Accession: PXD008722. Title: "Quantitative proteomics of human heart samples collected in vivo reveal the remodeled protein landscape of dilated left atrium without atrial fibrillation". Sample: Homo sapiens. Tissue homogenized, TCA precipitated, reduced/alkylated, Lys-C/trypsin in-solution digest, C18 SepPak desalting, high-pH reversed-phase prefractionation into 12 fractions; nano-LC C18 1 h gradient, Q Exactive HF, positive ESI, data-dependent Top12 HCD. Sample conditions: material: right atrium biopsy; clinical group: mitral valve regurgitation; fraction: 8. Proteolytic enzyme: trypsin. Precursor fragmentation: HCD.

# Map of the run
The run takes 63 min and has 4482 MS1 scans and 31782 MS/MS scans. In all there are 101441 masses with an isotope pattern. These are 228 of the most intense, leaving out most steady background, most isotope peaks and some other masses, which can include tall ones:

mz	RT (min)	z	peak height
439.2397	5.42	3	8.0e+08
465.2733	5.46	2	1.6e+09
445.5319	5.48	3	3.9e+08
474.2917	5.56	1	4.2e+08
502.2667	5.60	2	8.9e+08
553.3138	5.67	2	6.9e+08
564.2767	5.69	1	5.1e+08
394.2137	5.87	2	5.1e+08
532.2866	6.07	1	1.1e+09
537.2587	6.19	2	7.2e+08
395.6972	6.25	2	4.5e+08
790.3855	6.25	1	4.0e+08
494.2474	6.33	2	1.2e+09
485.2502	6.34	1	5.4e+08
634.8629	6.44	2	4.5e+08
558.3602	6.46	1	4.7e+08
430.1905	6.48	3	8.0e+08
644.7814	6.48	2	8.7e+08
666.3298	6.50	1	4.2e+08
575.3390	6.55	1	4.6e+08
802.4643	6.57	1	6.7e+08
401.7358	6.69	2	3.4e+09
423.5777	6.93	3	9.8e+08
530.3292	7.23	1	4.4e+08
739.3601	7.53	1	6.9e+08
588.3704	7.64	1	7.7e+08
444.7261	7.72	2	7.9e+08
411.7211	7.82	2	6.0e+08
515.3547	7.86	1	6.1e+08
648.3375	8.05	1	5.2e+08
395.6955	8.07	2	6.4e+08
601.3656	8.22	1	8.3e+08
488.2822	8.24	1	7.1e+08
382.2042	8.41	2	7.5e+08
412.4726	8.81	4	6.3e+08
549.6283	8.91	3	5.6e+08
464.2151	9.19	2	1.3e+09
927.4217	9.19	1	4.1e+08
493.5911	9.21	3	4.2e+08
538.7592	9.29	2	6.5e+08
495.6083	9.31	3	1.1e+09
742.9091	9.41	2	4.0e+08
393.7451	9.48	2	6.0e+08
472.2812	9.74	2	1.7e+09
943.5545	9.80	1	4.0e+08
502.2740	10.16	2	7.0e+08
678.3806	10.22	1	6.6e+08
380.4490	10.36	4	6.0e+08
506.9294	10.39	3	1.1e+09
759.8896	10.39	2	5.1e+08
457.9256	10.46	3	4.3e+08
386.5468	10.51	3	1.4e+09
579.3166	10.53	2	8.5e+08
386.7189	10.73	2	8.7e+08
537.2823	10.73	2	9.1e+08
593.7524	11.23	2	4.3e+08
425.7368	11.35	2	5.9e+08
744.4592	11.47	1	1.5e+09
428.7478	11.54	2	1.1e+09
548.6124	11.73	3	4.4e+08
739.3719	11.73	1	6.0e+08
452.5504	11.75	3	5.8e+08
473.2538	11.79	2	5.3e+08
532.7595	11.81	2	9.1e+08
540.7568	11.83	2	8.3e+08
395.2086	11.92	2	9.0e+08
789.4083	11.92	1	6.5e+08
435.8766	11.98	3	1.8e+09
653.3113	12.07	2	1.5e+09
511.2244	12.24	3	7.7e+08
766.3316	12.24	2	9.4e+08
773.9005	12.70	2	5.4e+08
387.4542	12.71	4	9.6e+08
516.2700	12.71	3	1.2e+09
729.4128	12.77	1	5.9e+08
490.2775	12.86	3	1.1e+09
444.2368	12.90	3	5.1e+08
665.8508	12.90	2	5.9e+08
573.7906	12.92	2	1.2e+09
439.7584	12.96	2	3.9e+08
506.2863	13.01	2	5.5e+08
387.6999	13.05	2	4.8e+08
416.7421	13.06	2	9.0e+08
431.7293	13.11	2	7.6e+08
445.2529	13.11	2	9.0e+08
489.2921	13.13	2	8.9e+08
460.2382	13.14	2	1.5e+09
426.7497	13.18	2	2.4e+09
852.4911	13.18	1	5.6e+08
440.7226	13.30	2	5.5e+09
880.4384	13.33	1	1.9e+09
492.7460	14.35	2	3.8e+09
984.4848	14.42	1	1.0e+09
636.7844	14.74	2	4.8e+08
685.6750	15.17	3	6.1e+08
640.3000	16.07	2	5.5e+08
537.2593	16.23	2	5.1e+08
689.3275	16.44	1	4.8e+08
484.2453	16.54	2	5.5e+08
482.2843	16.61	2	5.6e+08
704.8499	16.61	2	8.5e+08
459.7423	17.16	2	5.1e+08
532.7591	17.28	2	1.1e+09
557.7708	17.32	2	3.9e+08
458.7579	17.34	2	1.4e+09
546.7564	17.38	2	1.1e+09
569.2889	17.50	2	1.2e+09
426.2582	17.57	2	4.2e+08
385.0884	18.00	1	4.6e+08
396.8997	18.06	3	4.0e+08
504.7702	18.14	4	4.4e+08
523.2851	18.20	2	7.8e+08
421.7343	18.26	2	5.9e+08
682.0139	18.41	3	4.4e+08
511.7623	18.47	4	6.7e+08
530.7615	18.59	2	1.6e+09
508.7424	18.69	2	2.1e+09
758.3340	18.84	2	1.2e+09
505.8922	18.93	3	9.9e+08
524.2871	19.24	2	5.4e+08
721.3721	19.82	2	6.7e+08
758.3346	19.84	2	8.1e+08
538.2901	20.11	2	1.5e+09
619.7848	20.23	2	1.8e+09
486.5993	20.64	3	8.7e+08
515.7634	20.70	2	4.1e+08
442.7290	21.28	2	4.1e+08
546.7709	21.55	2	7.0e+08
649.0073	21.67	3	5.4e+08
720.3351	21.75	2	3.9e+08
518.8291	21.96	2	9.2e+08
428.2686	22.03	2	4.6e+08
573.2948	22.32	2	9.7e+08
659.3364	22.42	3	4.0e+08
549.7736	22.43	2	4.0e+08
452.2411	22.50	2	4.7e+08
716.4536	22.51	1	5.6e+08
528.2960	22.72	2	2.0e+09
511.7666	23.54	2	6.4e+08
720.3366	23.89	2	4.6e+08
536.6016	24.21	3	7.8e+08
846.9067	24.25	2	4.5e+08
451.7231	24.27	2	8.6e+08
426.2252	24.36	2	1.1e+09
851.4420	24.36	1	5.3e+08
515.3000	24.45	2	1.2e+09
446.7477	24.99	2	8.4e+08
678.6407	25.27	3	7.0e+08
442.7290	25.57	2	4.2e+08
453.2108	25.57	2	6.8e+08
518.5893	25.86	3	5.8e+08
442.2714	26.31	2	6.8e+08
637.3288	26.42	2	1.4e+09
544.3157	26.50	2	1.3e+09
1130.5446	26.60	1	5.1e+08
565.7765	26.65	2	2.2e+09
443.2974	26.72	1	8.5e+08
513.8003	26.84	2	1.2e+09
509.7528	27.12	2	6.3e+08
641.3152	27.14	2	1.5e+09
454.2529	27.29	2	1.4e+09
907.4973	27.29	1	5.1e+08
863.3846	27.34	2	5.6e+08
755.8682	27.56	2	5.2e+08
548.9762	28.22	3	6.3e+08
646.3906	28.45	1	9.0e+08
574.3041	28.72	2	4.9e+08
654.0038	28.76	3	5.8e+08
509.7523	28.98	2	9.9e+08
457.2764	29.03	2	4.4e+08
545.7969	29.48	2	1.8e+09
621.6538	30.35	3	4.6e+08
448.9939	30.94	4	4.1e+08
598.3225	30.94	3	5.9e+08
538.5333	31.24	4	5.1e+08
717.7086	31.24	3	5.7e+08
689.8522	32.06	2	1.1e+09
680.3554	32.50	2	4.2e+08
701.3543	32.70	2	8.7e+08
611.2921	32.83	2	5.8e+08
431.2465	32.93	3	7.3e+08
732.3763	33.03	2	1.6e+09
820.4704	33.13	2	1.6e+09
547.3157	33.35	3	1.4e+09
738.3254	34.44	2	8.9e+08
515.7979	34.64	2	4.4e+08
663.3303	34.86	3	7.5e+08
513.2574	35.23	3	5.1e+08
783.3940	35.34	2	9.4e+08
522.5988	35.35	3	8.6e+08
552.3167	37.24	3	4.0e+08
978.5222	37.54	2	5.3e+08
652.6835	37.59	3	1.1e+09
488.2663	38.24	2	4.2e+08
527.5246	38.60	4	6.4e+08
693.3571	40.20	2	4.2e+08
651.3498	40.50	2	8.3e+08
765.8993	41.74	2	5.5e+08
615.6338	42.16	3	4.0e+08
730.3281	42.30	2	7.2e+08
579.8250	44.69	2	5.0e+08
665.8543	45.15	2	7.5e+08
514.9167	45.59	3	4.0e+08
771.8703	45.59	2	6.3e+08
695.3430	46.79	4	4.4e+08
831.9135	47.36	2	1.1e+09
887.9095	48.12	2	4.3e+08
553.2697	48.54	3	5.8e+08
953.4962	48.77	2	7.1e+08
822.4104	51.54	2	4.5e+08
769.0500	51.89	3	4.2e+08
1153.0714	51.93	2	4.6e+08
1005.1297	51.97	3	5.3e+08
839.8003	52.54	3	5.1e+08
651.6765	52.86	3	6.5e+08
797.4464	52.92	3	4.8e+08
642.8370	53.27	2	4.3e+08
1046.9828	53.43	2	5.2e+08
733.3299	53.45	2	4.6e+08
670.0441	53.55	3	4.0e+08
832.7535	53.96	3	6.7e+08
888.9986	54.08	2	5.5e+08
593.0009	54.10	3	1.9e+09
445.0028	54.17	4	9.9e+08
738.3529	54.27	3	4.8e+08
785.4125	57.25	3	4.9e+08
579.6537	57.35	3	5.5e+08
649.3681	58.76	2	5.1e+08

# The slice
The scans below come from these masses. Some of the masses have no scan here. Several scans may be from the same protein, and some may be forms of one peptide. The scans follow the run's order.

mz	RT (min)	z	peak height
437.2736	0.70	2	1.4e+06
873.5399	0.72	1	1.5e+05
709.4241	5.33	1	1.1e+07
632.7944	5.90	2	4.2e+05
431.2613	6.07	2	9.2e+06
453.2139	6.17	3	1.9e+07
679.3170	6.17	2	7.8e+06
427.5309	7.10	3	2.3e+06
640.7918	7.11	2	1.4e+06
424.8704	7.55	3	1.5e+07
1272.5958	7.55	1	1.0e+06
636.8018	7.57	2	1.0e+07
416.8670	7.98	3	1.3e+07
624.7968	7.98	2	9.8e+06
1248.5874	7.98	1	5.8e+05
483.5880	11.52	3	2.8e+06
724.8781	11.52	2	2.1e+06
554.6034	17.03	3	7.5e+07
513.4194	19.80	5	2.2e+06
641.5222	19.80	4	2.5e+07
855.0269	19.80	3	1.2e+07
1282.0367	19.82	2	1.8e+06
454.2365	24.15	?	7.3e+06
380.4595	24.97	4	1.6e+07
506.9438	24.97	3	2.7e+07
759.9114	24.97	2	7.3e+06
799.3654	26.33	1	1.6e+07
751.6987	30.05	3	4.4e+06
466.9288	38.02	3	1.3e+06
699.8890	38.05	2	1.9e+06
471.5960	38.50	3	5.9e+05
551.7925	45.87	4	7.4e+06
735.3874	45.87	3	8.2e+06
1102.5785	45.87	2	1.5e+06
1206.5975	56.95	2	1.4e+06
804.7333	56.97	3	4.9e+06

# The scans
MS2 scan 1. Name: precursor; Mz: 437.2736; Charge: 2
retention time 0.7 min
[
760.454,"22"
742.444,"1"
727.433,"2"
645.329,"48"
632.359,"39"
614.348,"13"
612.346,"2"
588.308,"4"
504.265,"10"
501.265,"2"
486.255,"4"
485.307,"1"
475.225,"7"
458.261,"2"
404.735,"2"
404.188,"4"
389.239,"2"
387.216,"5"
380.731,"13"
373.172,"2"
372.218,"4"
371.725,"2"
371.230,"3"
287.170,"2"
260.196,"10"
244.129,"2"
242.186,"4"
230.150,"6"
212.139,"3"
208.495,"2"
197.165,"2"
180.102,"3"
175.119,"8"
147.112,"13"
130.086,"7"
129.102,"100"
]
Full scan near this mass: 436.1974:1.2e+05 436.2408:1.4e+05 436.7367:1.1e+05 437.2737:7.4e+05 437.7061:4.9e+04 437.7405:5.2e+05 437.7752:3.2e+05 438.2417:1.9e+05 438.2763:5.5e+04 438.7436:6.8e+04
Best candidate: IKKDELK, confident
Protein: U1 small nuclear ribonucleoprotein A (SNRPA, P09012)
Peak assignments: 129.102 -> y1-H2O | 130.086 -> y1-NH3 | 147.112 -> y1 | 242.186 -> b2 | 244.129 -> internal KD | 260.196 -> y2 | 371.230 -> y3-H2O | 371.725 -> y6-H2O++ | 373.172 -> internal KDE | 380.731 -> y6++ | 389.239 -> y3 | 485.307 -> b4 | 486.255 -> y4-H2O | 501.265 -> internal KKDE | 504.265 -> y4 | 614.348 -> b5 | 632.359 -> y5 | 727.433 -> b6 | 742.444 -> y6-H2O | 760.454 -> y6

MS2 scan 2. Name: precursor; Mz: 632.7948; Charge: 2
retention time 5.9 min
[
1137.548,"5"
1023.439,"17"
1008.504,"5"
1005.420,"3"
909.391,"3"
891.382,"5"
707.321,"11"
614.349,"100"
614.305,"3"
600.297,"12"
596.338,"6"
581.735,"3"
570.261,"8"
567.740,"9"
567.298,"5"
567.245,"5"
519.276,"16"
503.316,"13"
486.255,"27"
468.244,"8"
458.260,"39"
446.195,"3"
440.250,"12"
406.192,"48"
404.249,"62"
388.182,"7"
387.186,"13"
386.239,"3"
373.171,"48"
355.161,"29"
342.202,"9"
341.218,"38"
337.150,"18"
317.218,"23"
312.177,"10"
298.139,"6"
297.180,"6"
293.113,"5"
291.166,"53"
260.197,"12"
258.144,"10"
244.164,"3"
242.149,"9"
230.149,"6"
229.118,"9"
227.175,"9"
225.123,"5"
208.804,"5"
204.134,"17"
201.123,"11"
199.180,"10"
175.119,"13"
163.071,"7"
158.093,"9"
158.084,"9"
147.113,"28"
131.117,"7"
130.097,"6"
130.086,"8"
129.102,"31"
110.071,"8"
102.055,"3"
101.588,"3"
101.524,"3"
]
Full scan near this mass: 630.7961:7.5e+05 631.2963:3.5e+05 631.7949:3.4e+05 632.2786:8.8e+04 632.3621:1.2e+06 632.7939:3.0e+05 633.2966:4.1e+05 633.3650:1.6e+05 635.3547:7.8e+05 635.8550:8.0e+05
Best candidate: IQNW(+15.99)HEEHR, tentative
Protein: Radixin (RDX, P35241), if the peptide is right
Peak assignments: 102.055 -> imm(E) | 110.071 -> imm(H) | 158.093 -> y1-NH3 | 175.119 -> y1 | 225.123 -> b2-NH3 | 242.149 -> b2 | 312.177 -> y2 | 446.195 -> y6-H2O++ | 567.245 -> y8-H2O++ | 567.740 -> y8-NH3++ | 570.261 -> y4 | 707.321 -> y5 | 891.382 -> y6-H2O | 909.391 -> y6 | 1005.420 -> y7-H2O | 1023.439 -> y7

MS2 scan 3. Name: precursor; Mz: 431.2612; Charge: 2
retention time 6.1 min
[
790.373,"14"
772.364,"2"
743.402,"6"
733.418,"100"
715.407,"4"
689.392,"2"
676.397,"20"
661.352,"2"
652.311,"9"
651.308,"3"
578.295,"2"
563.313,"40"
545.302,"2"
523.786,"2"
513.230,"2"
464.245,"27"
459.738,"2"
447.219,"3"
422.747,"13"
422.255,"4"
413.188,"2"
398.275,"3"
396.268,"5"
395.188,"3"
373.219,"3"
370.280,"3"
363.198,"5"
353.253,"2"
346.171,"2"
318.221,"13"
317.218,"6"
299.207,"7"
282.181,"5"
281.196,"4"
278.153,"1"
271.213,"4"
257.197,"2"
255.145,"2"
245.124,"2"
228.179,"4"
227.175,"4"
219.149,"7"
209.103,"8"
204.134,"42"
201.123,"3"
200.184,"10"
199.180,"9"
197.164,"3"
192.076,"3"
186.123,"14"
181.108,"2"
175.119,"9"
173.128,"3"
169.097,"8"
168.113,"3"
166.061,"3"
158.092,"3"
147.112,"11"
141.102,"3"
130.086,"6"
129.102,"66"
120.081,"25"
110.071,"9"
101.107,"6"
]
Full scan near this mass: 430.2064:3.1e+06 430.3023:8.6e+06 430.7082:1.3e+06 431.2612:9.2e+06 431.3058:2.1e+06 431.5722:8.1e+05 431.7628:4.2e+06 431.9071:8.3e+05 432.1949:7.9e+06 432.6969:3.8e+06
Best candidate: KGIVTTSR, confident
Protein: Prostaglandin F2 receptor negative regulator (PTGFRN, Q9P2B2)
Peak assignments: 101.107 -> a1 | 158.092 -> y1-NH3 | 168.113 -> b2-H2O | 169.097 -> b2-NH3 | 173.128 -> internal VT-CO | 175.119 -> y1 | 186.123 -> b2 | 201.123 -> internal VT | 245.124 -> y2-NH3 | 271.213 -> a3 | 281.196 -> b3-H2O | 282.181 -> b3-NH3 | 299.207 -> b3 | 346.171 -> y3-NH3 | 363.198 -> y3 | 370.280 -> a4 | 398.275 -> b4 | 422.255 -> parent-H2O++ | 422.747 -> parent-NH3++ | 447.219 -> y4-NH3 | 464.245 -> y4 | 545.302 -> y5-H2O | 563.313 -> y5 | 676.397 -> y6 | 715.407 -> y7-H2O | 733.418 -> y7

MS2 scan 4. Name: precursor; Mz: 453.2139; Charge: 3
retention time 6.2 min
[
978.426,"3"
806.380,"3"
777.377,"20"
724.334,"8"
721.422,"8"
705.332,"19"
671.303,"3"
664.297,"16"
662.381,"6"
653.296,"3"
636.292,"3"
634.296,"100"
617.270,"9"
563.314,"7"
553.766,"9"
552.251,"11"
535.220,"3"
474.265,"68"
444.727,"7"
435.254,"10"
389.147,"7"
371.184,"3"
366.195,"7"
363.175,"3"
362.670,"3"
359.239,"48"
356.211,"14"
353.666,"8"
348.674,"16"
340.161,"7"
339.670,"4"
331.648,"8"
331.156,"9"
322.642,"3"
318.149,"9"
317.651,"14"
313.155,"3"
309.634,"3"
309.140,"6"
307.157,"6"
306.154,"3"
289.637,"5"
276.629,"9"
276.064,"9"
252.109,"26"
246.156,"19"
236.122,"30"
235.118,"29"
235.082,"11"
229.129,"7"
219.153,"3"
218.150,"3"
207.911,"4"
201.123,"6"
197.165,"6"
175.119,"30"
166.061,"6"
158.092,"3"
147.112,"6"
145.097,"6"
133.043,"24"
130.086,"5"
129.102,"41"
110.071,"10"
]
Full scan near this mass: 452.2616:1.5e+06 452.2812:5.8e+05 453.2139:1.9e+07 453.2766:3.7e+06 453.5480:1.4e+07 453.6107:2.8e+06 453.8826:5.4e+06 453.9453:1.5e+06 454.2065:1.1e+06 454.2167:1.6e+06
Best candidate: NHKGDTAC(+57.02)DLAR, confident
Protein: Cyclin-dependent kinase 4 inhibitor C (CDKN2C, P42773)
Peak assignments: 110.071 -> imm(H) | 133.043 -> imm(C(cam)) | 158.092 -> y1-NH3 | 175.119 -> y1 | 229.129 -> y2-NH3 | 235.082 -> b2-NH3 | 246.156 -> y2 | 252.109 -> b2 | 276.064 -> internal C(+57.02)D | 276.629 -> b5++ | 309.140 -> y5-NH3++ | 317.651 -> y5++ | 318.149 -> b6-H2O++ | 353.666 -> b7-H2O++ | 359.239 -> y3 | 362.670 -> b7++ | 363.175 -> b3-NH3 | 389.147 -> internal C(+57.02)DL | 474.265 -> y4 | 535.220 -> b5-NH3 | 552.251 -> b5 | 553.766 -> y10++ | 617.270 -> y5-NH3 | 634.296 -> y5 | 653.296 -> b6 | 705.332 -> y6 | 724.334 -> b7 | 806.380 -> y7 | 978.426 -> y9

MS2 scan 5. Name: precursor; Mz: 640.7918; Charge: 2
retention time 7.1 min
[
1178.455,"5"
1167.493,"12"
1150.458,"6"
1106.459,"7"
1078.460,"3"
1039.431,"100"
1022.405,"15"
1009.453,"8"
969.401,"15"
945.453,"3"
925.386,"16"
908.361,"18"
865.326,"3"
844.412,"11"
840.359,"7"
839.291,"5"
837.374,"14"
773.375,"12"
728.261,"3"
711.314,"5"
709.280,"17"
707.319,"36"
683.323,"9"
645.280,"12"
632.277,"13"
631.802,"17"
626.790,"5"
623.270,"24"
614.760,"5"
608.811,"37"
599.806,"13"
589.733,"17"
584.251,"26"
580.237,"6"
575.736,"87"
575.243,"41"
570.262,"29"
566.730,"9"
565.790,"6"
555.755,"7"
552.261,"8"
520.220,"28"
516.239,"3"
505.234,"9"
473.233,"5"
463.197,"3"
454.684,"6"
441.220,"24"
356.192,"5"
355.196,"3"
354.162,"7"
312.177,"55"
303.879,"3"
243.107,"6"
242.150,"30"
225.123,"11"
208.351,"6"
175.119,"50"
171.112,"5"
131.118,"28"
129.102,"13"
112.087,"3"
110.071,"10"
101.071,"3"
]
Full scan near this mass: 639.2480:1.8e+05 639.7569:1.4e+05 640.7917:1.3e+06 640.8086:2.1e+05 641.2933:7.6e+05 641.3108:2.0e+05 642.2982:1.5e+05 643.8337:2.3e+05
Best candidate: IQNW(+31.99)HEEHR, fairly confident
Protein: Radixin (RDX, P35241)
Peak assignments: 101.071 -> imm(Q) | 110.071 -> imm(H) | 112.087 -> imm(R-NH3) | 175.119 -> y1 | 225.123 -> b2-NH3 | 242.150 -> b2 | 243.107 -> internal QN | 312.177 -> y2 | 354.162 -> y5++ | 356.192 -> b3 | 441.220 -> y3 | 454.684 -> y6-NH3++ | 463.197 -> y6++ | 520.220 -> y7++ | 570.262 -> y4 | 575.243 -> y8-H2O++ | 575.736 -> y8-NH3++ | 584.251 -> y8++ | 632.277 -> parent-NH3++ | 683.323 -> a5 | 707.319 -> y5 | 711.314 -> b5 | 840.359 -> b6 | 908.361 -> y6-NH3 | 925.386 -> y6 | 969.401 -> b7 | 1022.405 -> y7-NH3 | 1039.431 -> y7 | 1078.460 -> a8 | 1106.459 -> b8 | 1150.458 -> y8-NH3 | 1167.493 -> y8

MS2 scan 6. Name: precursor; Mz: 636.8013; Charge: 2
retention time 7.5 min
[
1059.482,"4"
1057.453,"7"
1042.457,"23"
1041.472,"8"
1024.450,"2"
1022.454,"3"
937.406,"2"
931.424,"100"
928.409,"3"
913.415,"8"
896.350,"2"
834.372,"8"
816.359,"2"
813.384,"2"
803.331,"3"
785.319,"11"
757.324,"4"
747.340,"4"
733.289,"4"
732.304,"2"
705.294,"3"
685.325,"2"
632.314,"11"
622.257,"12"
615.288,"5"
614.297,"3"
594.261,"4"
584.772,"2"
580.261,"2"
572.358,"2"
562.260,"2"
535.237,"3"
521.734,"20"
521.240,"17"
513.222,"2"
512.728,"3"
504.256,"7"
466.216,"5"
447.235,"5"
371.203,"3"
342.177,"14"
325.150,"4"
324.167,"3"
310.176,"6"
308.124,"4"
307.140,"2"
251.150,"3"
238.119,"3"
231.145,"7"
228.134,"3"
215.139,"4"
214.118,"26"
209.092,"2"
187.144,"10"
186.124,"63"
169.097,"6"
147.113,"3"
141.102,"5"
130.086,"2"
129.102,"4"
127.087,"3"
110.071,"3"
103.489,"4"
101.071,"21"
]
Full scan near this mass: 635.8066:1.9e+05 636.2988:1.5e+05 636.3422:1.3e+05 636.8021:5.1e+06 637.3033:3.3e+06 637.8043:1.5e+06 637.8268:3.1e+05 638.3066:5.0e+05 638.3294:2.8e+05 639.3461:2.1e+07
Best candidate: NVQPSDQGHYK, confident
Protein: Prostaglandin F2 receptor negative regulator (PTGFRN, Q9P2B2)
Peak assignments: 101.071 -> imm(Q) | 110.071 -> imm(H) | 129.102 -> y1-H2O | 130.086 -> y1-NH3 | 147.113 -> y1 | 186.124 -> a2 | 214.118 -> b2 | 228.134 -> internal VQ | 310.176 -> y2 | 324.167 -> b3-H2O | 325.150 -> b3-NH3 | 342.177 -> b3 | 447.235 -> y3 | 466.216 -> y8++ | 504.256 -> y4 | 521.240 -> y9-H2O++ | 521.734 -> y9-NH3++ | 615.288 -> y5-NH3 | 622.257 -> internal PSDQGH | 632.314 -> y5 | 747.340 -> y6 | 816.359 -> y7-H2O | 834.372 -> y7 | 913.415 -> y8-H2O | 931.424 -> y8 | 1041.472 -> y9-H2O | 1042.457 -> y9-NH3 | 1059.482 -> y9

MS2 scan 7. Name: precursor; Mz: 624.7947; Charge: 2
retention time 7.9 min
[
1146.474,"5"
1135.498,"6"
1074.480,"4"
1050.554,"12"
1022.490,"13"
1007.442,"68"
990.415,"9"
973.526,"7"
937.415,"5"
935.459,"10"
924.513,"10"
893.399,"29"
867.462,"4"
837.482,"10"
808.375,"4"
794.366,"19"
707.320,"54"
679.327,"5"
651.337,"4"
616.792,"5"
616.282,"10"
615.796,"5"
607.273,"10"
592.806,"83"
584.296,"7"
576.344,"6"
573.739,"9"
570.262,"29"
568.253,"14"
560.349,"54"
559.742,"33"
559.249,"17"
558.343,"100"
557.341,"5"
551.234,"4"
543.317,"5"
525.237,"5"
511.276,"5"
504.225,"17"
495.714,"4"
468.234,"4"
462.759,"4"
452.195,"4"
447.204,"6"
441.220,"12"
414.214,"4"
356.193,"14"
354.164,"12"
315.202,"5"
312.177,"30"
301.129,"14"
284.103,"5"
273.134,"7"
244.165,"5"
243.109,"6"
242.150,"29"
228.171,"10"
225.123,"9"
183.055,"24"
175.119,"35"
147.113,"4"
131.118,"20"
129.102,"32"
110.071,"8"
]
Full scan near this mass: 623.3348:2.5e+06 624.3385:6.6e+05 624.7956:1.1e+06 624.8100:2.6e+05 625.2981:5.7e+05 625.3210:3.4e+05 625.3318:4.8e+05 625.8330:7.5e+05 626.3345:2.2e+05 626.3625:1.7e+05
Compared with scan 5, this peptide measures about 31.99 Da lighter. The peaks in common include that scan's b2, b3, y1, y2, y3, y4, y5 and y5++. Moved by the same mass: that scan's b5 to 679.327, b6 to 808.375, b7 to 937.415, b8 to 1074.480, y6 to 893.399.
Best candidate: IQNWHEEHR, confident
Protein: Radixin (RDX, P35241)
Peak assignments: 110.071 -> imm(H) | 175.119 -> y1 | 225.123 -> b2-NH3 | 242.150 -> b2 | 243.109 -> internal QN | 273.134 -> internal NW-CO | 301.129 -> internal NW | 312.177 -> y2 | 354.164 -> y5++ | 356.193 -> b3 | 441.220 -> y3 | 447.204 -> y6++ | 495.714 -> y7-NH3++ | 504.225 -> y7++ | 559.249 -> y8-H2O++ | 559.742 -> y8-NH3++ | 568.253 -> y8++ | 570.262 -> y4 | 615.796 -> parent-H2O++ | 616.282 -> parent-NH3++ | 651.337 -> a5 | 679.327 -> b5 | 707.320 -> y5 | 808.375 -> b6 | 893.399 -> y6 | 937.415 -> b7 | 990.415 -> y7-NH3 | 1007.442 -> y7 | 1074.480 -> b8 | 1135.498 -> y8

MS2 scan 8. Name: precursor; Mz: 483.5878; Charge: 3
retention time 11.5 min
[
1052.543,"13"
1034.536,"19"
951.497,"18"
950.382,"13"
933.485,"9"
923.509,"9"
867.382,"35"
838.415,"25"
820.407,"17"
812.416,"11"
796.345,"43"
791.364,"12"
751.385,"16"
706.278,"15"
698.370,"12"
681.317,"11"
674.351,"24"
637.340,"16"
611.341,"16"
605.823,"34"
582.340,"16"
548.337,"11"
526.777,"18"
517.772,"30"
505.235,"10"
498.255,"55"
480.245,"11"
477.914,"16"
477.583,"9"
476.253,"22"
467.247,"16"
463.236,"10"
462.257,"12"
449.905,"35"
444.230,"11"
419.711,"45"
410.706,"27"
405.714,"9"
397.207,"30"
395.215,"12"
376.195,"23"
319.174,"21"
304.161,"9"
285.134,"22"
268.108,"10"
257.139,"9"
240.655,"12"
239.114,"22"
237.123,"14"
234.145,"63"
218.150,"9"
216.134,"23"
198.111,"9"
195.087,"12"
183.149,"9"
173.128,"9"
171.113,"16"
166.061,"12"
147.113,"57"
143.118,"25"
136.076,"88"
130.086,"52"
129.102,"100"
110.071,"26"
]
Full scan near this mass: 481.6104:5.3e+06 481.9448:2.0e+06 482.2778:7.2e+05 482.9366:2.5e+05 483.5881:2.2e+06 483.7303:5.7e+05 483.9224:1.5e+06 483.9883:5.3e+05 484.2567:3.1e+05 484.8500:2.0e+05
Best candidate: THRIENSLTYSK, confident
Protein: ELMO domain-containing protein 2 (ELMOD2, Q8IZ81)
Peak assignments: 110.071 -> imm(H) | 129.102 -> y1-H2O | 130.086 -> y1-NH3 | 136.076 -> imm(Y) | 147.113 -> y1 | 198.111 -> b3++ | 216.134 -> y2-H2O | 234.145 -> y2 | 239.114 -> b2 | 319.174 -> b5++ | 376.195 -> b6++ | 395.215 -> b3 | 397.207 -> y3 | 410.706 -> b7-H2O++ | 419.711 -> b7++ | 449.905 -> y11+++ | 467.247 -> b8-H2O++ | 476.253 -> b8++ | 477.583 -> parent-H2O+++ | 477.914 -> parent-NH3+++ | 480.245 -> y4-H2O | 498.255 -> y4 | 517.772 -> b9-H2O++ | 526.777 -> b9++ | 605.823 -> y10++ | 611.341 -> y5 | 637.340 -> b5 | 674.351 -> y11++ | 698.370 -> y6 | 751.385 -> b6 | 812.416 -> y7 | 820.407 -> b7-H2O | 838.415 -> b7 | 923.509 -> a8 | 933.485 -> b8-H2O | 951.497 -> b8 | 1034.536 -> b9-H2O | 1052.543 -> b9

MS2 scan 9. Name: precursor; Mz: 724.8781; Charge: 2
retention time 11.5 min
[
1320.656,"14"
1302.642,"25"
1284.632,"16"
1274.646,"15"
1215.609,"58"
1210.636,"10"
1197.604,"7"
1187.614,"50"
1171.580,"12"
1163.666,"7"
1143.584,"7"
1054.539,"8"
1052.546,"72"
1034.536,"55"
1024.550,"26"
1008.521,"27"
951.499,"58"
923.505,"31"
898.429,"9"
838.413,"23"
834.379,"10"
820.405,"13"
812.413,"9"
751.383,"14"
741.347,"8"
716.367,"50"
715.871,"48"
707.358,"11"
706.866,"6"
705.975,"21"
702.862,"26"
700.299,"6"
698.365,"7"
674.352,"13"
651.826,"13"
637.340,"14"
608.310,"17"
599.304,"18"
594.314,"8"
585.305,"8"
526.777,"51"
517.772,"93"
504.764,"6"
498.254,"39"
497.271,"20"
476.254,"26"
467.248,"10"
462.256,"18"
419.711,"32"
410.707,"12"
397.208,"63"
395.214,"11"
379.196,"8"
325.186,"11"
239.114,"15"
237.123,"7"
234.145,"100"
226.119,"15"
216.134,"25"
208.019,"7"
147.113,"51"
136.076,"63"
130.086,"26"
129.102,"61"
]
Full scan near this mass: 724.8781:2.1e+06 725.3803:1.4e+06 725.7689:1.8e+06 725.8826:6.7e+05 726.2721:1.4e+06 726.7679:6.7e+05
Same neutral mass as scan 8, at another charge and at about the same time. Shared peaks include that scan's b9++, y1, y2, y3, y4, y6, y7 and y11++.
Best candidate: THRIENSLTYSK, confident
Protein: ELMO domain-containing protein 2 (ELMOD2, Q8IZ81)
Peak assignments: 129.102 -> y1-H2O | 130.086 -> y1-NH3 | 136.076 -> imm(Y) | 147.113 -> y1 | 216.134 -> y2-H2O | 234.145 -> y2 | 239.114 -> b2 | 379.196 -> y3-H2O | 395.214 -> b3 | 397.208 -> y3 | 410.707 -> b7-H2O++ | 419.711 -> b7++ | 467.248 -> b8-H2O++ | 476.254 -> b8++ | 498.254 -> y4 | 517.772 -> b9-H2O++ | 526.777 -> b9++ | 594.314 -> y5-NH3 | 599.304 -> b10-H2O++ | 608.310 -> b10++ | 637.340 -> b5 | 651.826 -> b11++ | 674.352 -> y11++ | 698.365 -> y6 | 715.871 -> parent-H2O++ | 716.367 -> parent-NH3++ | 751.383 -> b6 | 812.413 -> y7 | 820.405 -> b7-H2O | 838.413 -> b7 | 923.505 -> a8 | 951.499 -> b8 | 1024.550 -> a9 | 1034.536 -> b9-H2O | 1052.546 -> b9 | 1054.539 -> y9 | 1187.614 -> a10 | 1197.604 -> b10-H2O | 1210.636 -> y10 | 1215.609 -> b10 | 1274.646 -> a11 | 1284.632 -> b11-H2O | 1302.642 -> b11

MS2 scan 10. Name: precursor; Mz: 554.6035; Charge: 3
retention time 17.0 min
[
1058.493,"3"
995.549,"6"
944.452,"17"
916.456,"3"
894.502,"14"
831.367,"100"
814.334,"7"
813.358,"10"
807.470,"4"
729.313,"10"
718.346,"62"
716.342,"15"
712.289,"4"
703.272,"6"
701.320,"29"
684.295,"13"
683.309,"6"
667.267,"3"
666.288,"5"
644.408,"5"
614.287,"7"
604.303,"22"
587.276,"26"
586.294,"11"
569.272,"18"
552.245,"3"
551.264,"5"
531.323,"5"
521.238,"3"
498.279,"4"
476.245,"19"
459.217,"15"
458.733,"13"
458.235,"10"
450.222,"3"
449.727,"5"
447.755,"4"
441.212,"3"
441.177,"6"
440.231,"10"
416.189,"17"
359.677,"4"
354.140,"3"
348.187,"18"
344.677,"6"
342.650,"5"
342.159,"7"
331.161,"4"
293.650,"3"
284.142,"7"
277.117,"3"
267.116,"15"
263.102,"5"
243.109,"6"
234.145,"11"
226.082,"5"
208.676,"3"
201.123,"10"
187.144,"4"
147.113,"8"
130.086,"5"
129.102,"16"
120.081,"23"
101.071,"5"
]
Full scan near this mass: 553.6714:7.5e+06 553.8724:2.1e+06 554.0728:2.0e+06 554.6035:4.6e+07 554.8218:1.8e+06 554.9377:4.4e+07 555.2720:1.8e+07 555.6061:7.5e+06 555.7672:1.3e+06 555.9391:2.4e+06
Best candidate: unidentified

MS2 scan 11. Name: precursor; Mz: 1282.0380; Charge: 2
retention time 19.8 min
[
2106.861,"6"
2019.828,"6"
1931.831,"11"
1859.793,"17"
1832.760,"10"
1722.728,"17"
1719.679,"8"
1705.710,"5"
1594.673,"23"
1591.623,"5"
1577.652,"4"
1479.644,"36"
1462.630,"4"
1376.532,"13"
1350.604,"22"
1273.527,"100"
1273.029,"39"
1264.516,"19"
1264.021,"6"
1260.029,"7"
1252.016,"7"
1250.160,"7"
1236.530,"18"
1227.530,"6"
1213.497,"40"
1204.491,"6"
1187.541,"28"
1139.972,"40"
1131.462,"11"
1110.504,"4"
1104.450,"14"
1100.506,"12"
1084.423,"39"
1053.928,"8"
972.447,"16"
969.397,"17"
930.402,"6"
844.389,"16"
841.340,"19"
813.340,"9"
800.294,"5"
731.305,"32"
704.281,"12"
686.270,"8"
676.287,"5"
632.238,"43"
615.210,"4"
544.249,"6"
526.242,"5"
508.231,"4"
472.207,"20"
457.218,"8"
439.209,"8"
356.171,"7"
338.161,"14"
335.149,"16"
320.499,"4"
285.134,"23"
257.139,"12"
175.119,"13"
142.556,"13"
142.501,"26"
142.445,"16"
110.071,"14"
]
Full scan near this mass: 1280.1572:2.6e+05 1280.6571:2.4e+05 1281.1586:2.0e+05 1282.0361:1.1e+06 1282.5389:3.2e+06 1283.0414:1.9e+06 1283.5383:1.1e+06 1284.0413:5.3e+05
Best candidate: HFATSC(+57.02)HQDEYSQQIVC(+57.02)HC(+57.02)R, confident
Protein: Laminin subunit beta-2 (LAMB2, P55268)
Peak assignments: 110.071 -> imm(H) | 175.119 -> y1 | 257.139 -> a2 | 285.134 -> b2 | 335.149 -> y2 | 338.161 -> b3-H2O | 356.171 -> b3 | 439.209 -> b4-H2O | 457.218 -> b4 | 472.207 -> y3 | 526.242 -> b5-H2O | 544.249 -> b5 | 615.210 -> y4-NH3 | 632.238 -> y4 | 676.287 -> a6 | 686.270 -> b6-H2O | 704.281 -> b6 | 731.305 -> y5 | 813.340 -> a7 | 841.340 -> b7 | 844.389 -> y6 | 930.402 -> y14++ | 969.397 -> b8 | 972.447 -> y7 | 1053.928 -> y16++ | 1084.423 -> b9 | 1100.506 -> y8 | 1104.450 -> y17++ | 1131.462 -> y18-NH3++ | 1139.972 -> y18++ | 1187.541 -> y9 | 1204.491 -> y19-H2O++ | 1213.497 -> y19++ | 1273.029 -> parent-H2O++ | 1273.527 -> parent-NH3++ | 1350.604 -> y10 | 1376.532 -> b11 | 1462.630 -> y11-NH3 | 1479.644 -> y11 | 1577.652 -> y12-NH3 | 1591.623 -> b13 | 1594.673 -> y12 | 1705.710 -> y13-NH3 | 1719.679 -> b14 | 1722.728 -> y13 | 1832.760 -> b15 | 1859.793 -> y14 | 1931.831 -> b16 | 2019.828 -> y15 | 2106.861 -> y16

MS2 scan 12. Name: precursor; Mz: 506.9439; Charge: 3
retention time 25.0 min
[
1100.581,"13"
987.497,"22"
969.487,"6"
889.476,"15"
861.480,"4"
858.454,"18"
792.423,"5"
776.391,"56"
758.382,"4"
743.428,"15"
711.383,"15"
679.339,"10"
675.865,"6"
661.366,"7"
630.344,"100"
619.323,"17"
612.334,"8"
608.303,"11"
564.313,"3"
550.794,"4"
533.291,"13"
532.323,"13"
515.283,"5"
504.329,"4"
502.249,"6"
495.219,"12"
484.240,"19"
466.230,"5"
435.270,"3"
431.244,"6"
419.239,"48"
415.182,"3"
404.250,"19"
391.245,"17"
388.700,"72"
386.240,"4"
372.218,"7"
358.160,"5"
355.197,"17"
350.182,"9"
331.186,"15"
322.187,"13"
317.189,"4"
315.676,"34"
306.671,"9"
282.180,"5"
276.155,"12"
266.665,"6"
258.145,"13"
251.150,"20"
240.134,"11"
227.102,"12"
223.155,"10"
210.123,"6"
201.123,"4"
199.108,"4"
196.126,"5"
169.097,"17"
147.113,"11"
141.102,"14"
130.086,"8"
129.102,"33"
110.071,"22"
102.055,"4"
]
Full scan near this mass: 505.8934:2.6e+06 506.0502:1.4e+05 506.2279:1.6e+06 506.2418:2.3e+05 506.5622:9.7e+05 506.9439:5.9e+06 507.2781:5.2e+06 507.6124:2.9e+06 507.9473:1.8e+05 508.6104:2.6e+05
Best candidate: PALHIEDLPEKEK, confident
Protein: Guanine nucleotide-binding protein G(I)/G(S)/G(O) subunit gamma-11 (GNG11, P61952)
Peak assignments: 102.055 -> imm(E) | 110.071 -> imm(H) | 129.102 -> y1-H2O | 130.086 -> y1-NH3 | 141.102 -> a2 | 147.113 -> y1 | 169.097 -> b2 | 199.108 -> internal PE-CO | 210.123 -> b4++ | 223.155 -> internal LH-CO | 227.102 -> internal PE | 251.150 -> internal LH | 258.145 -> y2-H2O | 266.665 -> b5++ | 276.155 -> y2 | 282.180 -> b3 | 306.671 -> y5-H2O++ | 315.676 -> y5++ | 322.187 -> internal ALH | 331.186 -> b6++ | 355.197 -> internal PEK | 358.160 -> internal IED | 372.218 -> y6++ | 386.240 -> y3-H2O | 388.700 -> b7++ | 391.245 -> a4 | 404.250 -> y3 | 419.239 -> b4 | 435.270 -> internal ALHI | 484.240 -> internal PEKE | 495.219 -> internal HIED | 504.329 -> a5 | 515.283 -> y4-H2O | 532.323 -> b5 | 533.291 -> y4 | 550.794 -> y9++ | 612.334 -> y5-H2O | 619.323 -> y10++ | 630.344 -> y5 | 661.366 -> b6 | 675.865 -> y11++ | 711.383 -> y12++ | 743.428 -> y6 | 758.382 -> b7-H2O | 776.391 -> b7 | 858.454 -> y7 | 861.480 -> a8 | 889.476 -> b8 | 969.487 -> y8-H2O | 987.497 -> y8 | 1100.581 -> y9

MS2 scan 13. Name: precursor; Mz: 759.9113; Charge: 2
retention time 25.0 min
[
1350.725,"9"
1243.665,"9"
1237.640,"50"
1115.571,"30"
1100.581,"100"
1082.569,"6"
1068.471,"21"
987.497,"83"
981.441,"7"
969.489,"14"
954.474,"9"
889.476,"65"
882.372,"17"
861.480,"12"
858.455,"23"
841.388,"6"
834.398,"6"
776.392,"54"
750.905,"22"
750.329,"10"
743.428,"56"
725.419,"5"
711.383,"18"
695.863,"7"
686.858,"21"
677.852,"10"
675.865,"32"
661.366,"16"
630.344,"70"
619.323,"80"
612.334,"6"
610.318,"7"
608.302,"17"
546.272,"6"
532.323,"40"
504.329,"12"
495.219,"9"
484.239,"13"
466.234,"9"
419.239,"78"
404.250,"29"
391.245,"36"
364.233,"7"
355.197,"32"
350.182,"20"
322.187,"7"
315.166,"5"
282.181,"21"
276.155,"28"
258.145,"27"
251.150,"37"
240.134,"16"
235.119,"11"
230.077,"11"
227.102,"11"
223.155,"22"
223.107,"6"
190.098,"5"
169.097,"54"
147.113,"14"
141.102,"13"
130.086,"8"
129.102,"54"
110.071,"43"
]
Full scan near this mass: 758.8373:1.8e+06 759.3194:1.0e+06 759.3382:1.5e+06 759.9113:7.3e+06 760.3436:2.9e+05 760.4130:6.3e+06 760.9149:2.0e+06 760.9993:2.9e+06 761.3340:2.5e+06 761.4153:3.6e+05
Same neutral mass as scan 12, at another charge and at about the same time. Recurring here: that scan's y5, y6, y7, y8, y9, y10++, y11++ and y12++.
Best candidate: PALHIEDLPEKEK, confident
Protein: Guanine nucleotide-binding protein G(I)/G(S)/G(O) subunit gamma-11 (GNG11, P61952)
Peak assignments: 110.071 -> imm(H) | 129.102 -> y1-H2O | 130.086 -> y1-NH3 | 141.102 -> a2 | 147.113 -> y1 | 169.097 -> b2 | 223.155 -> internal LH-CO | 227.102 -> internal PE | 251.150 -> internal LH | 258.145 -> y2-H2O | 276.155 -> y2 | 282.181 -> b3 | 322.187 -> internal ALH | 355.197 -> internal PEK | 364.233 -> internal LHI | 391.245 -> a4 | 404.250 -> y3 | 419.239 -> b4 | 484.239 -> internal PEKE | 495.219 -> internal HIED | 504.329 -> a5 | 532.323 -> b5 | 610.318 -> y10-H2O++ | 612.334 -> y5-H2O | 619.323 -> y10++ | 630.344 -> y5 | 661.366 -> b6 | 675.865 -> y11++ | 677.852 -> b12-H2O++ | 686.858 -> b12++ | 711.383 -> y12++ | 725.419 -> y6-H2O | 743.428 -> y6 | 750.905 -> parent-H2O++ | 776.392 -> b7 | 858.455 -> y7 | 861.480 -> a8 | 889.476 -> b8 | 969.489 -> y8-H2O | 987.497 -> y8 | 1082.569 -> y9-H2O | 1100.581 -> y9 | 1115.571 -> b10 | 1237.640 -> y10 | 1243.665 -> b11 | 1350.725 -> y11

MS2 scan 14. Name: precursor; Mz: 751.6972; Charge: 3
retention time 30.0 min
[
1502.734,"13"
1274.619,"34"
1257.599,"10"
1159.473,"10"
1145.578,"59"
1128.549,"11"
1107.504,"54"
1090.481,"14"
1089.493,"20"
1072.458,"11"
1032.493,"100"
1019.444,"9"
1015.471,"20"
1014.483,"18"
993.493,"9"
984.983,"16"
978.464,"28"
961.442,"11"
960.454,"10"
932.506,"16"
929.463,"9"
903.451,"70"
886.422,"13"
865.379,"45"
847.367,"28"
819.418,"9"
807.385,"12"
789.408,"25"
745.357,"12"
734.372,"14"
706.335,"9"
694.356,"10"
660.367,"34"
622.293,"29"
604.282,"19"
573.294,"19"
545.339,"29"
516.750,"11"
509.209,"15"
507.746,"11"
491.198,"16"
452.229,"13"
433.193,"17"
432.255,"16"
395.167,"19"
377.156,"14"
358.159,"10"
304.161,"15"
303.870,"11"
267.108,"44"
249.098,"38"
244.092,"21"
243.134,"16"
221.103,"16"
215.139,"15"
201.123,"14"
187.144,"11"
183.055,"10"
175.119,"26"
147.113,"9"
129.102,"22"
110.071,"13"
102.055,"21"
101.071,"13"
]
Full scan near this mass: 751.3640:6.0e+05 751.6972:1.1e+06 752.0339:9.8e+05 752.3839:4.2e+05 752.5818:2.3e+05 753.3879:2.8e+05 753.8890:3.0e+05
Best candidate: no peptide assigned

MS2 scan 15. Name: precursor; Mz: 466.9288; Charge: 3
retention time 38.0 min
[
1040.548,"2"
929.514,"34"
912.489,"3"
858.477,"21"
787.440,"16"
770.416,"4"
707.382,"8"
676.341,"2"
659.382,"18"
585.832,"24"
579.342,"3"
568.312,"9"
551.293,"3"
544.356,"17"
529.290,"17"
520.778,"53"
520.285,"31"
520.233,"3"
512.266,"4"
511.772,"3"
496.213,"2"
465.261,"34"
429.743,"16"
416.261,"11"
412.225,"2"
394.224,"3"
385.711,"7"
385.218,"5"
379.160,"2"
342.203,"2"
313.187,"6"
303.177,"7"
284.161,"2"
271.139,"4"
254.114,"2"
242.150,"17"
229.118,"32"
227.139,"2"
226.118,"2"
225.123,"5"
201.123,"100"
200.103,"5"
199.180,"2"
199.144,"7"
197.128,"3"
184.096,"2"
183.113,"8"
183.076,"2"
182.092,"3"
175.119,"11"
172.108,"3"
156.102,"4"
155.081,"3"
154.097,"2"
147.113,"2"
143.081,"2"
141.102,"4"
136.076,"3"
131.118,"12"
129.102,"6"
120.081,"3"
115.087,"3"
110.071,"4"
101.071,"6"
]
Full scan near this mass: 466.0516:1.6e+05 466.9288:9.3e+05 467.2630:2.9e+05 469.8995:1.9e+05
Best candidate: DLLQAAQDKLQR, confident
Protein: Laminin subunit beta-2 (LAMB2, P55268)
Peak assignments: 101.071 -> imm(Q) | 115.087 -> internal AA-CO | 143.081 -> internal AA | 172.108 -> internal QA-CO | 175.119 -> y1 | 200.103 -> internal QA | 201.123 -> a2 | 229.118 -> b2 | 242.150 -> internal LQ | 271.139 -> internal QAA | 303.177 -> y2 | 313.187 -> internal LQA | 342.203 -> b3 | 385.218 -> y6-H2O++ | 385.711 -> y6-NH3++ | 394.224 -> y6++ | 416.261 -> y3 | 429.743 -> y7++ | 465.261 -> y8++ | 520.285 -> y9-H2O++ | 520.778 -> y9-NH3++ | 529.290 -> y9++ | 544.356 -> y4 | 585.832 -> y10++ | 659.382 -> y5 | 770.416 -> y6-NH3 | 787.440 -> y6 | 858.477 -> y7 | 912.489 -> y8-NH3 | 929.514 -> y8 | 1040.548 -> y9-NH3

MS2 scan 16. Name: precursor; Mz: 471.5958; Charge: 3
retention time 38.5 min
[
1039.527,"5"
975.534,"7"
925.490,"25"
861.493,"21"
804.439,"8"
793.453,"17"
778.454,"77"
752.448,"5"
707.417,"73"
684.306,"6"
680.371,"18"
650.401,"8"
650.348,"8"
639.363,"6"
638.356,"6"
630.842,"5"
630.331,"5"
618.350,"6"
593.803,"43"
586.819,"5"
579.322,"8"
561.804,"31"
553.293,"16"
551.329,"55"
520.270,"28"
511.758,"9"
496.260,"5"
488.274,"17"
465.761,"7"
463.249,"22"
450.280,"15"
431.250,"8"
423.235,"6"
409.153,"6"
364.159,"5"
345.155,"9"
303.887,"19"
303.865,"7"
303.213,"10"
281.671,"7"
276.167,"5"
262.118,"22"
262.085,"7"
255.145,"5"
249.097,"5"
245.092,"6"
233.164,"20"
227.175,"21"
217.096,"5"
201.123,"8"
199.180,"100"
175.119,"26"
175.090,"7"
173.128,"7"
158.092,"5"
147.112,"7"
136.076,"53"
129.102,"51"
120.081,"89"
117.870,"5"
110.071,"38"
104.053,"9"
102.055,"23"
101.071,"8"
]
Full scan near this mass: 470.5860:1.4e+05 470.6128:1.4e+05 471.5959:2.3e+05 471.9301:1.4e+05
Best candidate: LLFNM(+15.99)AGVTFRK, confident
Protein: Deoxycytidylate deaminase (DCTD, P32321)
Peak assignments: 104.053 -> imm(M) | 120.081 -> imm(F) | 129.102 -> y1-H2O | 147.112 -> y1 | 173.128 -> internal VT-CO | 199.180 -> a2 | 201.123 -> internal VT | 227.175 -> b2 | 262.085 -> internal NM(+15.99) | 262.118 -> internal FN | 276.167 -> y4++ | 303.213 -> y2 | 409.153 -> internal FNM(+15.99) | 431.250 -> y8-CH4SO++ | 450.280 -> y3 | 463.249 -> y8++ | 488.274 -> y9-CH4SO++ | 511.758 -> y9-NH3++ | 520.270 -> y9++ | 551.329 -> y4 | 561.804 -> y10-CH4SO++ | 593.803 -> y10++ | 618.350 -> y11-CH4SO++ | 650.348 -> y11++ | 650.401 -> y5 | 707.417 -> y6 | 778.454 -> y7 | 861.493 -> y8-CH4SO | 925.490 -> y8 | 975.534 -> y9-CH4SO | 1039.527 -> y9

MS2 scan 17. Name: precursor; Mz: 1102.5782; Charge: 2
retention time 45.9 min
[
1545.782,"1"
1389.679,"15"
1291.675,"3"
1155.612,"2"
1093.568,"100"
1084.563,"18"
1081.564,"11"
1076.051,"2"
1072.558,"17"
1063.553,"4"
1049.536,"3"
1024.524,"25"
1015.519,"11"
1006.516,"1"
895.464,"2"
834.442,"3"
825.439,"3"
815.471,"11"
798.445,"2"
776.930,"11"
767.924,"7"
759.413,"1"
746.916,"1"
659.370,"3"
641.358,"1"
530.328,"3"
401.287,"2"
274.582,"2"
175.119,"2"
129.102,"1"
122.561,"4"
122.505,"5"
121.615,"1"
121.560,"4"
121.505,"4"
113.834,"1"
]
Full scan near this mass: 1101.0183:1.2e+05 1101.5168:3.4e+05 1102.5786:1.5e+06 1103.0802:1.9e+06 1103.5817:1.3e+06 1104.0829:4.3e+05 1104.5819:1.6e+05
Best candidate: FIFEDQIRPQDREELLR, confident
Protein: Band 3 anion transport protein (SLC4A1, P02730)
Peak assignments: 175.119 -> y1 | 401.287 -> y3 | 530.328 -> y4 | 641.358 -> y5-H2O | 659.370 -> y5 | 767.924 -> y12-H2O++ | 776.930 -> y12++ | 798.445 -> y6-NH3 | 815.471 -> y6 | 825.439 -> y13-H2O++ | 834.442 -> y13++ | 1006.516 -> b16-H2O++ | 1015.519 -> b16++ | 1049.536 -> b8 | 1093.568 -> parent-H2O++ | 1155.612 -> y9 | 1389.679 -> b11 | 1545.782 -> b12

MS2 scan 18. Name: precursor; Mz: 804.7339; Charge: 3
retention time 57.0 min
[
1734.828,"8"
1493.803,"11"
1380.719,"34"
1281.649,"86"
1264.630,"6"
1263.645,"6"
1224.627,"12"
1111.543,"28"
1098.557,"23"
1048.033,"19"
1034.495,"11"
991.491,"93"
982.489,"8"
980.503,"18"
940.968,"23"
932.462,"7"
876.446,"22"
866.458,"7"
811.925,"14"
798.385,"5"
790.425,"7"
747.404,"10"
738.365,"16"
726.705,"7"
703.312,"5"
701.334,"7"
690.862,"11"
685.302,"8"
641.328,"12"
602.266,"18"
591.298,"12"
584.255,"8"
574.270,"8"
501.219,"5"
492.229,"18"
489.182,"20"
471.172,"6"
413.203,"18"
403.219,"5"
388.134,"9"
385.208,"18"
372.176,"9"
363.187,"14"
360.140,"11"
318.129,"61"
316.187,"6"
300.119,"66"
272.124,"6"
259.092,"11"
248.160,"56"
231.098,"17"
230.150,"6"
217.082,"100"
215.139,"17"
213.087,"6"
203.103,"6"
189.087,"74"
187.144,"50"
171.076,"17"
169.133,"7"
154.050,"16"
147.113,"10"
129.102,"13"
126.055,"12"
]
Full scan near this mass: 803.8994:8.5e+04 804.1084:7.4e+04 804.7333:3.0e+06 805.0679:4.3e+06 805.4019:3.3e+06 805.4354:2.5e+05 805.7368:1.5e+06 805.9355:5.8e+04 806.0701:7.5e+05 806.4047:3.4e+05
Best candidate: SETITEEELVGLMNKFVEDTK, confident
Protein: Carbonyl reductase [NADPH] 1 (CBR1, P16152)
Peak assignments: 129.102 -> y1-H2O | 147.113 -> y1 | 187.144 -> internal TI-CO | 189.087 -> a2 | 203.103 -> internal ET-CO | 213.087 -> internal ET-H2O | 215.139 -> internal TI | 217.082 -> b2 | 230.150 -> y2-H2O | 231.098 -> internal ET | 248.160 -> y2 | 259.092 -> internal EE | 300.119 -> b3-H2O | 316.187 -> internal TIT | 318.129 -> b3 | 360.140 -> internal TEE | 363.187 -> y3 | 372.176 -> internal EEL | 388.134 -> internal EEE | 413.203 -> b4-H2O | 489.182 -> internal TEEE | 492.229 -> y4 | 501.219 -> internal EEEL | 574.270 -> y5-NH3 | 591.298 -> y5 | 641.328 -> y11++ | 690.862 -> y12++ | 738.365 -> y6 | 747.404 -> y13++ | 811.925 -> y14++ | 866.458 -> y7 | 876.446 -> y15++ | 932.462 -> y16-NH3++ | 940.968 -> y16++ | 980.503 -> y8 | 982.489 -> y17-H2O++ | 991.491 -> y17++ | 1048.033 -> y18++ | 1098.557 -> y19++ | 1111.543 -> y9 | 1224.627 -> y10 | 1263.645 -> y11-H2O | 1264.630 -> y11-NH3 | 1281.649 -> y11 | 1380.719 -> y12 | 1493.803 -> y13

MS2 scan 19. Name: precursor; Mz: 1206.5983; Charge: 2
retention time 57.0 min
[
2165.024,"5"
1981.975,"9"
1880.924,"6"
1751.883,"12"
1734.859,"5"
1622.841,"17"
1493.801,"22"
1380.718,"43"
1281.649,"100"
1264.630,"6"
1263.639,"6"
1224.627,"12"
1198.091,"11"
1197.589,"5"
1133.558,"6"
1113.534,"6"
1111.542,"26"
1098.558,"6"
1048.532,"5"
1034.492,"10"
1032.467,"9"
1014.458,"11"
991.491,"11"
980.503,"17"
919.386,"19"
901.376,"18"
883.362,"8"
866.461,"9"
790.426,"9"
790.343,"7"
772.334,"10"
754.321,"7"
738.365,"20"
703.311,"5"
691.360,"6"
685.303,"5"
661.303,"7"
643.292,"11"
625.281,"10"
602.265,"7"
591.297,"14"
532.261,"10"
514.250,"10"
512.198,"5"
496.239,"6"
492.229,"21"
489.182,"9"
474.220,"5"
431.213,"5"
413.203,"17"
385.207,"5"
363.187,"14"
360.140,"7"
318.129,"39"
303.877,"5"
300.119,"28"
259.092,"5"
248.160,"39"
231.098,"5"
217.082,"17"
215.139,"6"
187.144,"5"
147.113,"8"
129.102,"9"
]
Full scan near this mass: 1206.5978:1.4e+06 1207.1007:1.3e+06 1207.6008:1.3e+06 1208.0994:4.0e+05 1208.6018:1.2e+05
The same neutral mass as scan 18, at another charge and at about the same time. Recurring here: that scan's y8, y9, y10, y11, y12, y13, y17++ and y19++.
Best candidate: SETITEEELVGLMNKFVEDTK, confident
Protein: Carbonyl reductase [NADPH] 1 (CBR1, P16152)
Peak assignments: 129.102 -> y1-H2O | 147.113 -> y1 | 187.144 -> internal TI-CO | 215.139 -> internal TI | 217.082 -> b2 | 231.098 -> internal ET | 248.160 -> y2 | 259.092 -> internal EE | 300.119 -> b3-H2O | 318.129 -> b3 | 360.140 -> internal TEE | 363.187 -> y3 | 413.203 -> b4-H2O | 431.213 -> b4 | 474.220 -> y4-H2O | 489.182 -> internal TEEE | 492.229 -> y4 | 514.250 -> b5-H2O | 532.261 -> b5 | 591.297 -> y5 | 643.292 -> b6-H2O | 661.303 -> b6 | 738.365 -> y6 | 772.334 -> b7-H2O | 790.343 -> b7 | 866.461 -> y7 | 901.376 -> b8-H2O | 919.386 -> b8 | 980.503 -> y8 | 991.491 -> y17++ | 1014.458 -> b9-H2O | 1032.467 -> b9 | 1098.558 -> y19++ | 1111.542 -> y9 | 1113.534 -> b10-H2O | 1197.589 -> parent-H2O++ | 1198.091 -> parent-NH3++ | 1224.627 -> y10 | 1263.639 -> y11-H2O | 1264.630 -> y11-NH3 | 1281.649 -> y11 | 1380.718 -> y12 | 1493.801 -> y13 | 1622.841 -> y14 | 1734.859 -> y15-NH3 | 1751.883 -> y15 | 1880.924 -> y16 | 1981.975 -> y17 | 2165.024 -> b19

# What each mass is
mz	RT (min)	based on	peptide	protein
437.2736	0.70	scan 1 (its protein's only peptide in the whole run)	IKKDELK	SNRPA (rests on one peptide)
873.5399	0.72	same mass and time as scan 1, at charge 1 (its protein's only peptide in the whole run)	IKKDELK	SNRPA (rests on one peptide)
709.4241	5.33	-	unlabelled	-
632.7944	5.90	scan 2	IQNW(+15.99)HEEHR (only a guess)	RDX, if the peptide is right
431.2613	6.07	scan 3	KGIVTTSR	PTGFRN
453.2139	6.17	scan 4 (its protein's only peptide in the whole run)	NHKGDTAC(+57.02)DLAR	CDKN2C (rests on one peptide)
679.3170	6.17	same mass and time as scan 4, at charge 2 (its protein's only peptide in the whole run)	NHKGDTAC(+57.02)DLAR	CDKN2C (rests on one peptide)
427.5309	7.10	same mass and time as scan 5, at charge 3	IQNW(+31.99)HEEHR	RDX
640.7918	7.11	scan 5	IQNW(+31.99)HEEHR	RDX
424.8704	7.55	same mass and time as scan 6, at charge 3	NVQPSDQGHYK	PTGFRN
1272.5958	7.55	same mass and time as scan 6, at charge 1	NVQPSDQGHYK	PTGFRN
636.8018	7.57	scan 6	NVQPSDQGHYK	PTGFRN
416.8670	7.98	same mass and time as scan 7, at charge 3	IQNWHEEHR	RDX
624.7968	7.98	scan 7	IQNWHEEHR	RDX
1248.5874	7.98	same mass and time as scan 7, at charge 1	IQNWHEEHR	RDX
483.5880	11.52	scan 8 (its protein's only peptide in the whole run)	THRIENSLTYSK	ELMOD2 (rests on one peptide)
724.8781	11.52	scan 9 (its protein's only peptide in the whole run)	THRIENSLTYSK	ELMOD2 (rests on one peptide)
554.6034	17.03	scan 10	unlabelled	-
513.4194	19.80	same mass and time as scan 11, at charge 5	HFATSC(+57.02)HQDEYSQQIVC(+57.02)HC(+57.02)R	LAMB2
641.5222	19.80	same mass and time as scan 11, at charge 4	HFATSC(+57.02)HQDEYSQQIVC(+57.02)HC(+57.02)R	LAMB2
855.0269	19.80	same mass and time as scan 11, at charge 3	HFATSC(+57.02)HQDEYSQQIVC(+57.02)HC(+57.02)R	LAMB2
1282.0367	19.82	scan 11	HFATSC(+57.02)HQDEYSQQIVC(+57.02)HC(+57.02)R	LAMB2
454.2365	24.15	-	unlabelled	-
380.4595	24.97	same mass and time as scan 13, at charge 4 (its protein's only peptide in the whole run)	PALHIEDLPEKEK	GNG11 (rests on one peptide)
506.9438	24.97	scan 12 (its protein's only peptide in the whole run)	PALHIEDLPEKEK	GNG11 (rests on one peptide)
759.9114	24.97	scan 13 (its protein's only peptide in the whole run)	PALHIEDLPEKEK	GNG11 (rests on one peptide)
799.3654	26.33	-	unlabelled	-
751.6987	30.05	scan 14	unlabelled	-
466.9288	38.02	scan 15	DLLQAAQDKLQR	LAMB2
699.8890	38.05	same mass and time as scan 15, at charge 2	DLLQAAQDKLQR	LAMB2
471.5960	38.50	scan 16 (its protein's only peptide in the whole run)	LLFNM(+15.99)AGVTFRK	DCTD (rests on one peptide)
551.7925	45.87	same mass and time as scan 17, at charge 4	FIFEDQIRPQDREELLR	SLC4A1
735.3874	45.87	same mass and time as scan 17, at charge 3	FIFEDQIRPQDREELLR	SLC4A1
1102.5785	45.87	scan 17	FIFEDQIRPQDREELLR	SLC4A1
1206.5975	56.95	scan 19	SETITEEELVGLMNKFVEDTK	CBR1
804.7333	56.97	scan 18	SETITEEELVGLMNKFVEDTK	CBR1

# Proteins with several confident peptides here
- Scans 3 and 6: 2 peptides of Prostaglandin F2 receptor negative regulator (PTGFRN, Q9P2B2). These scans cover residues 108-118 and 752-759 of its 879 residues.
- Scans 11 and 15: 2 peptides of Laminin subunit beta-2 (LAMB2, P55268). These scans cover residues 938-957 and 1740-1751 of its 1798 residues.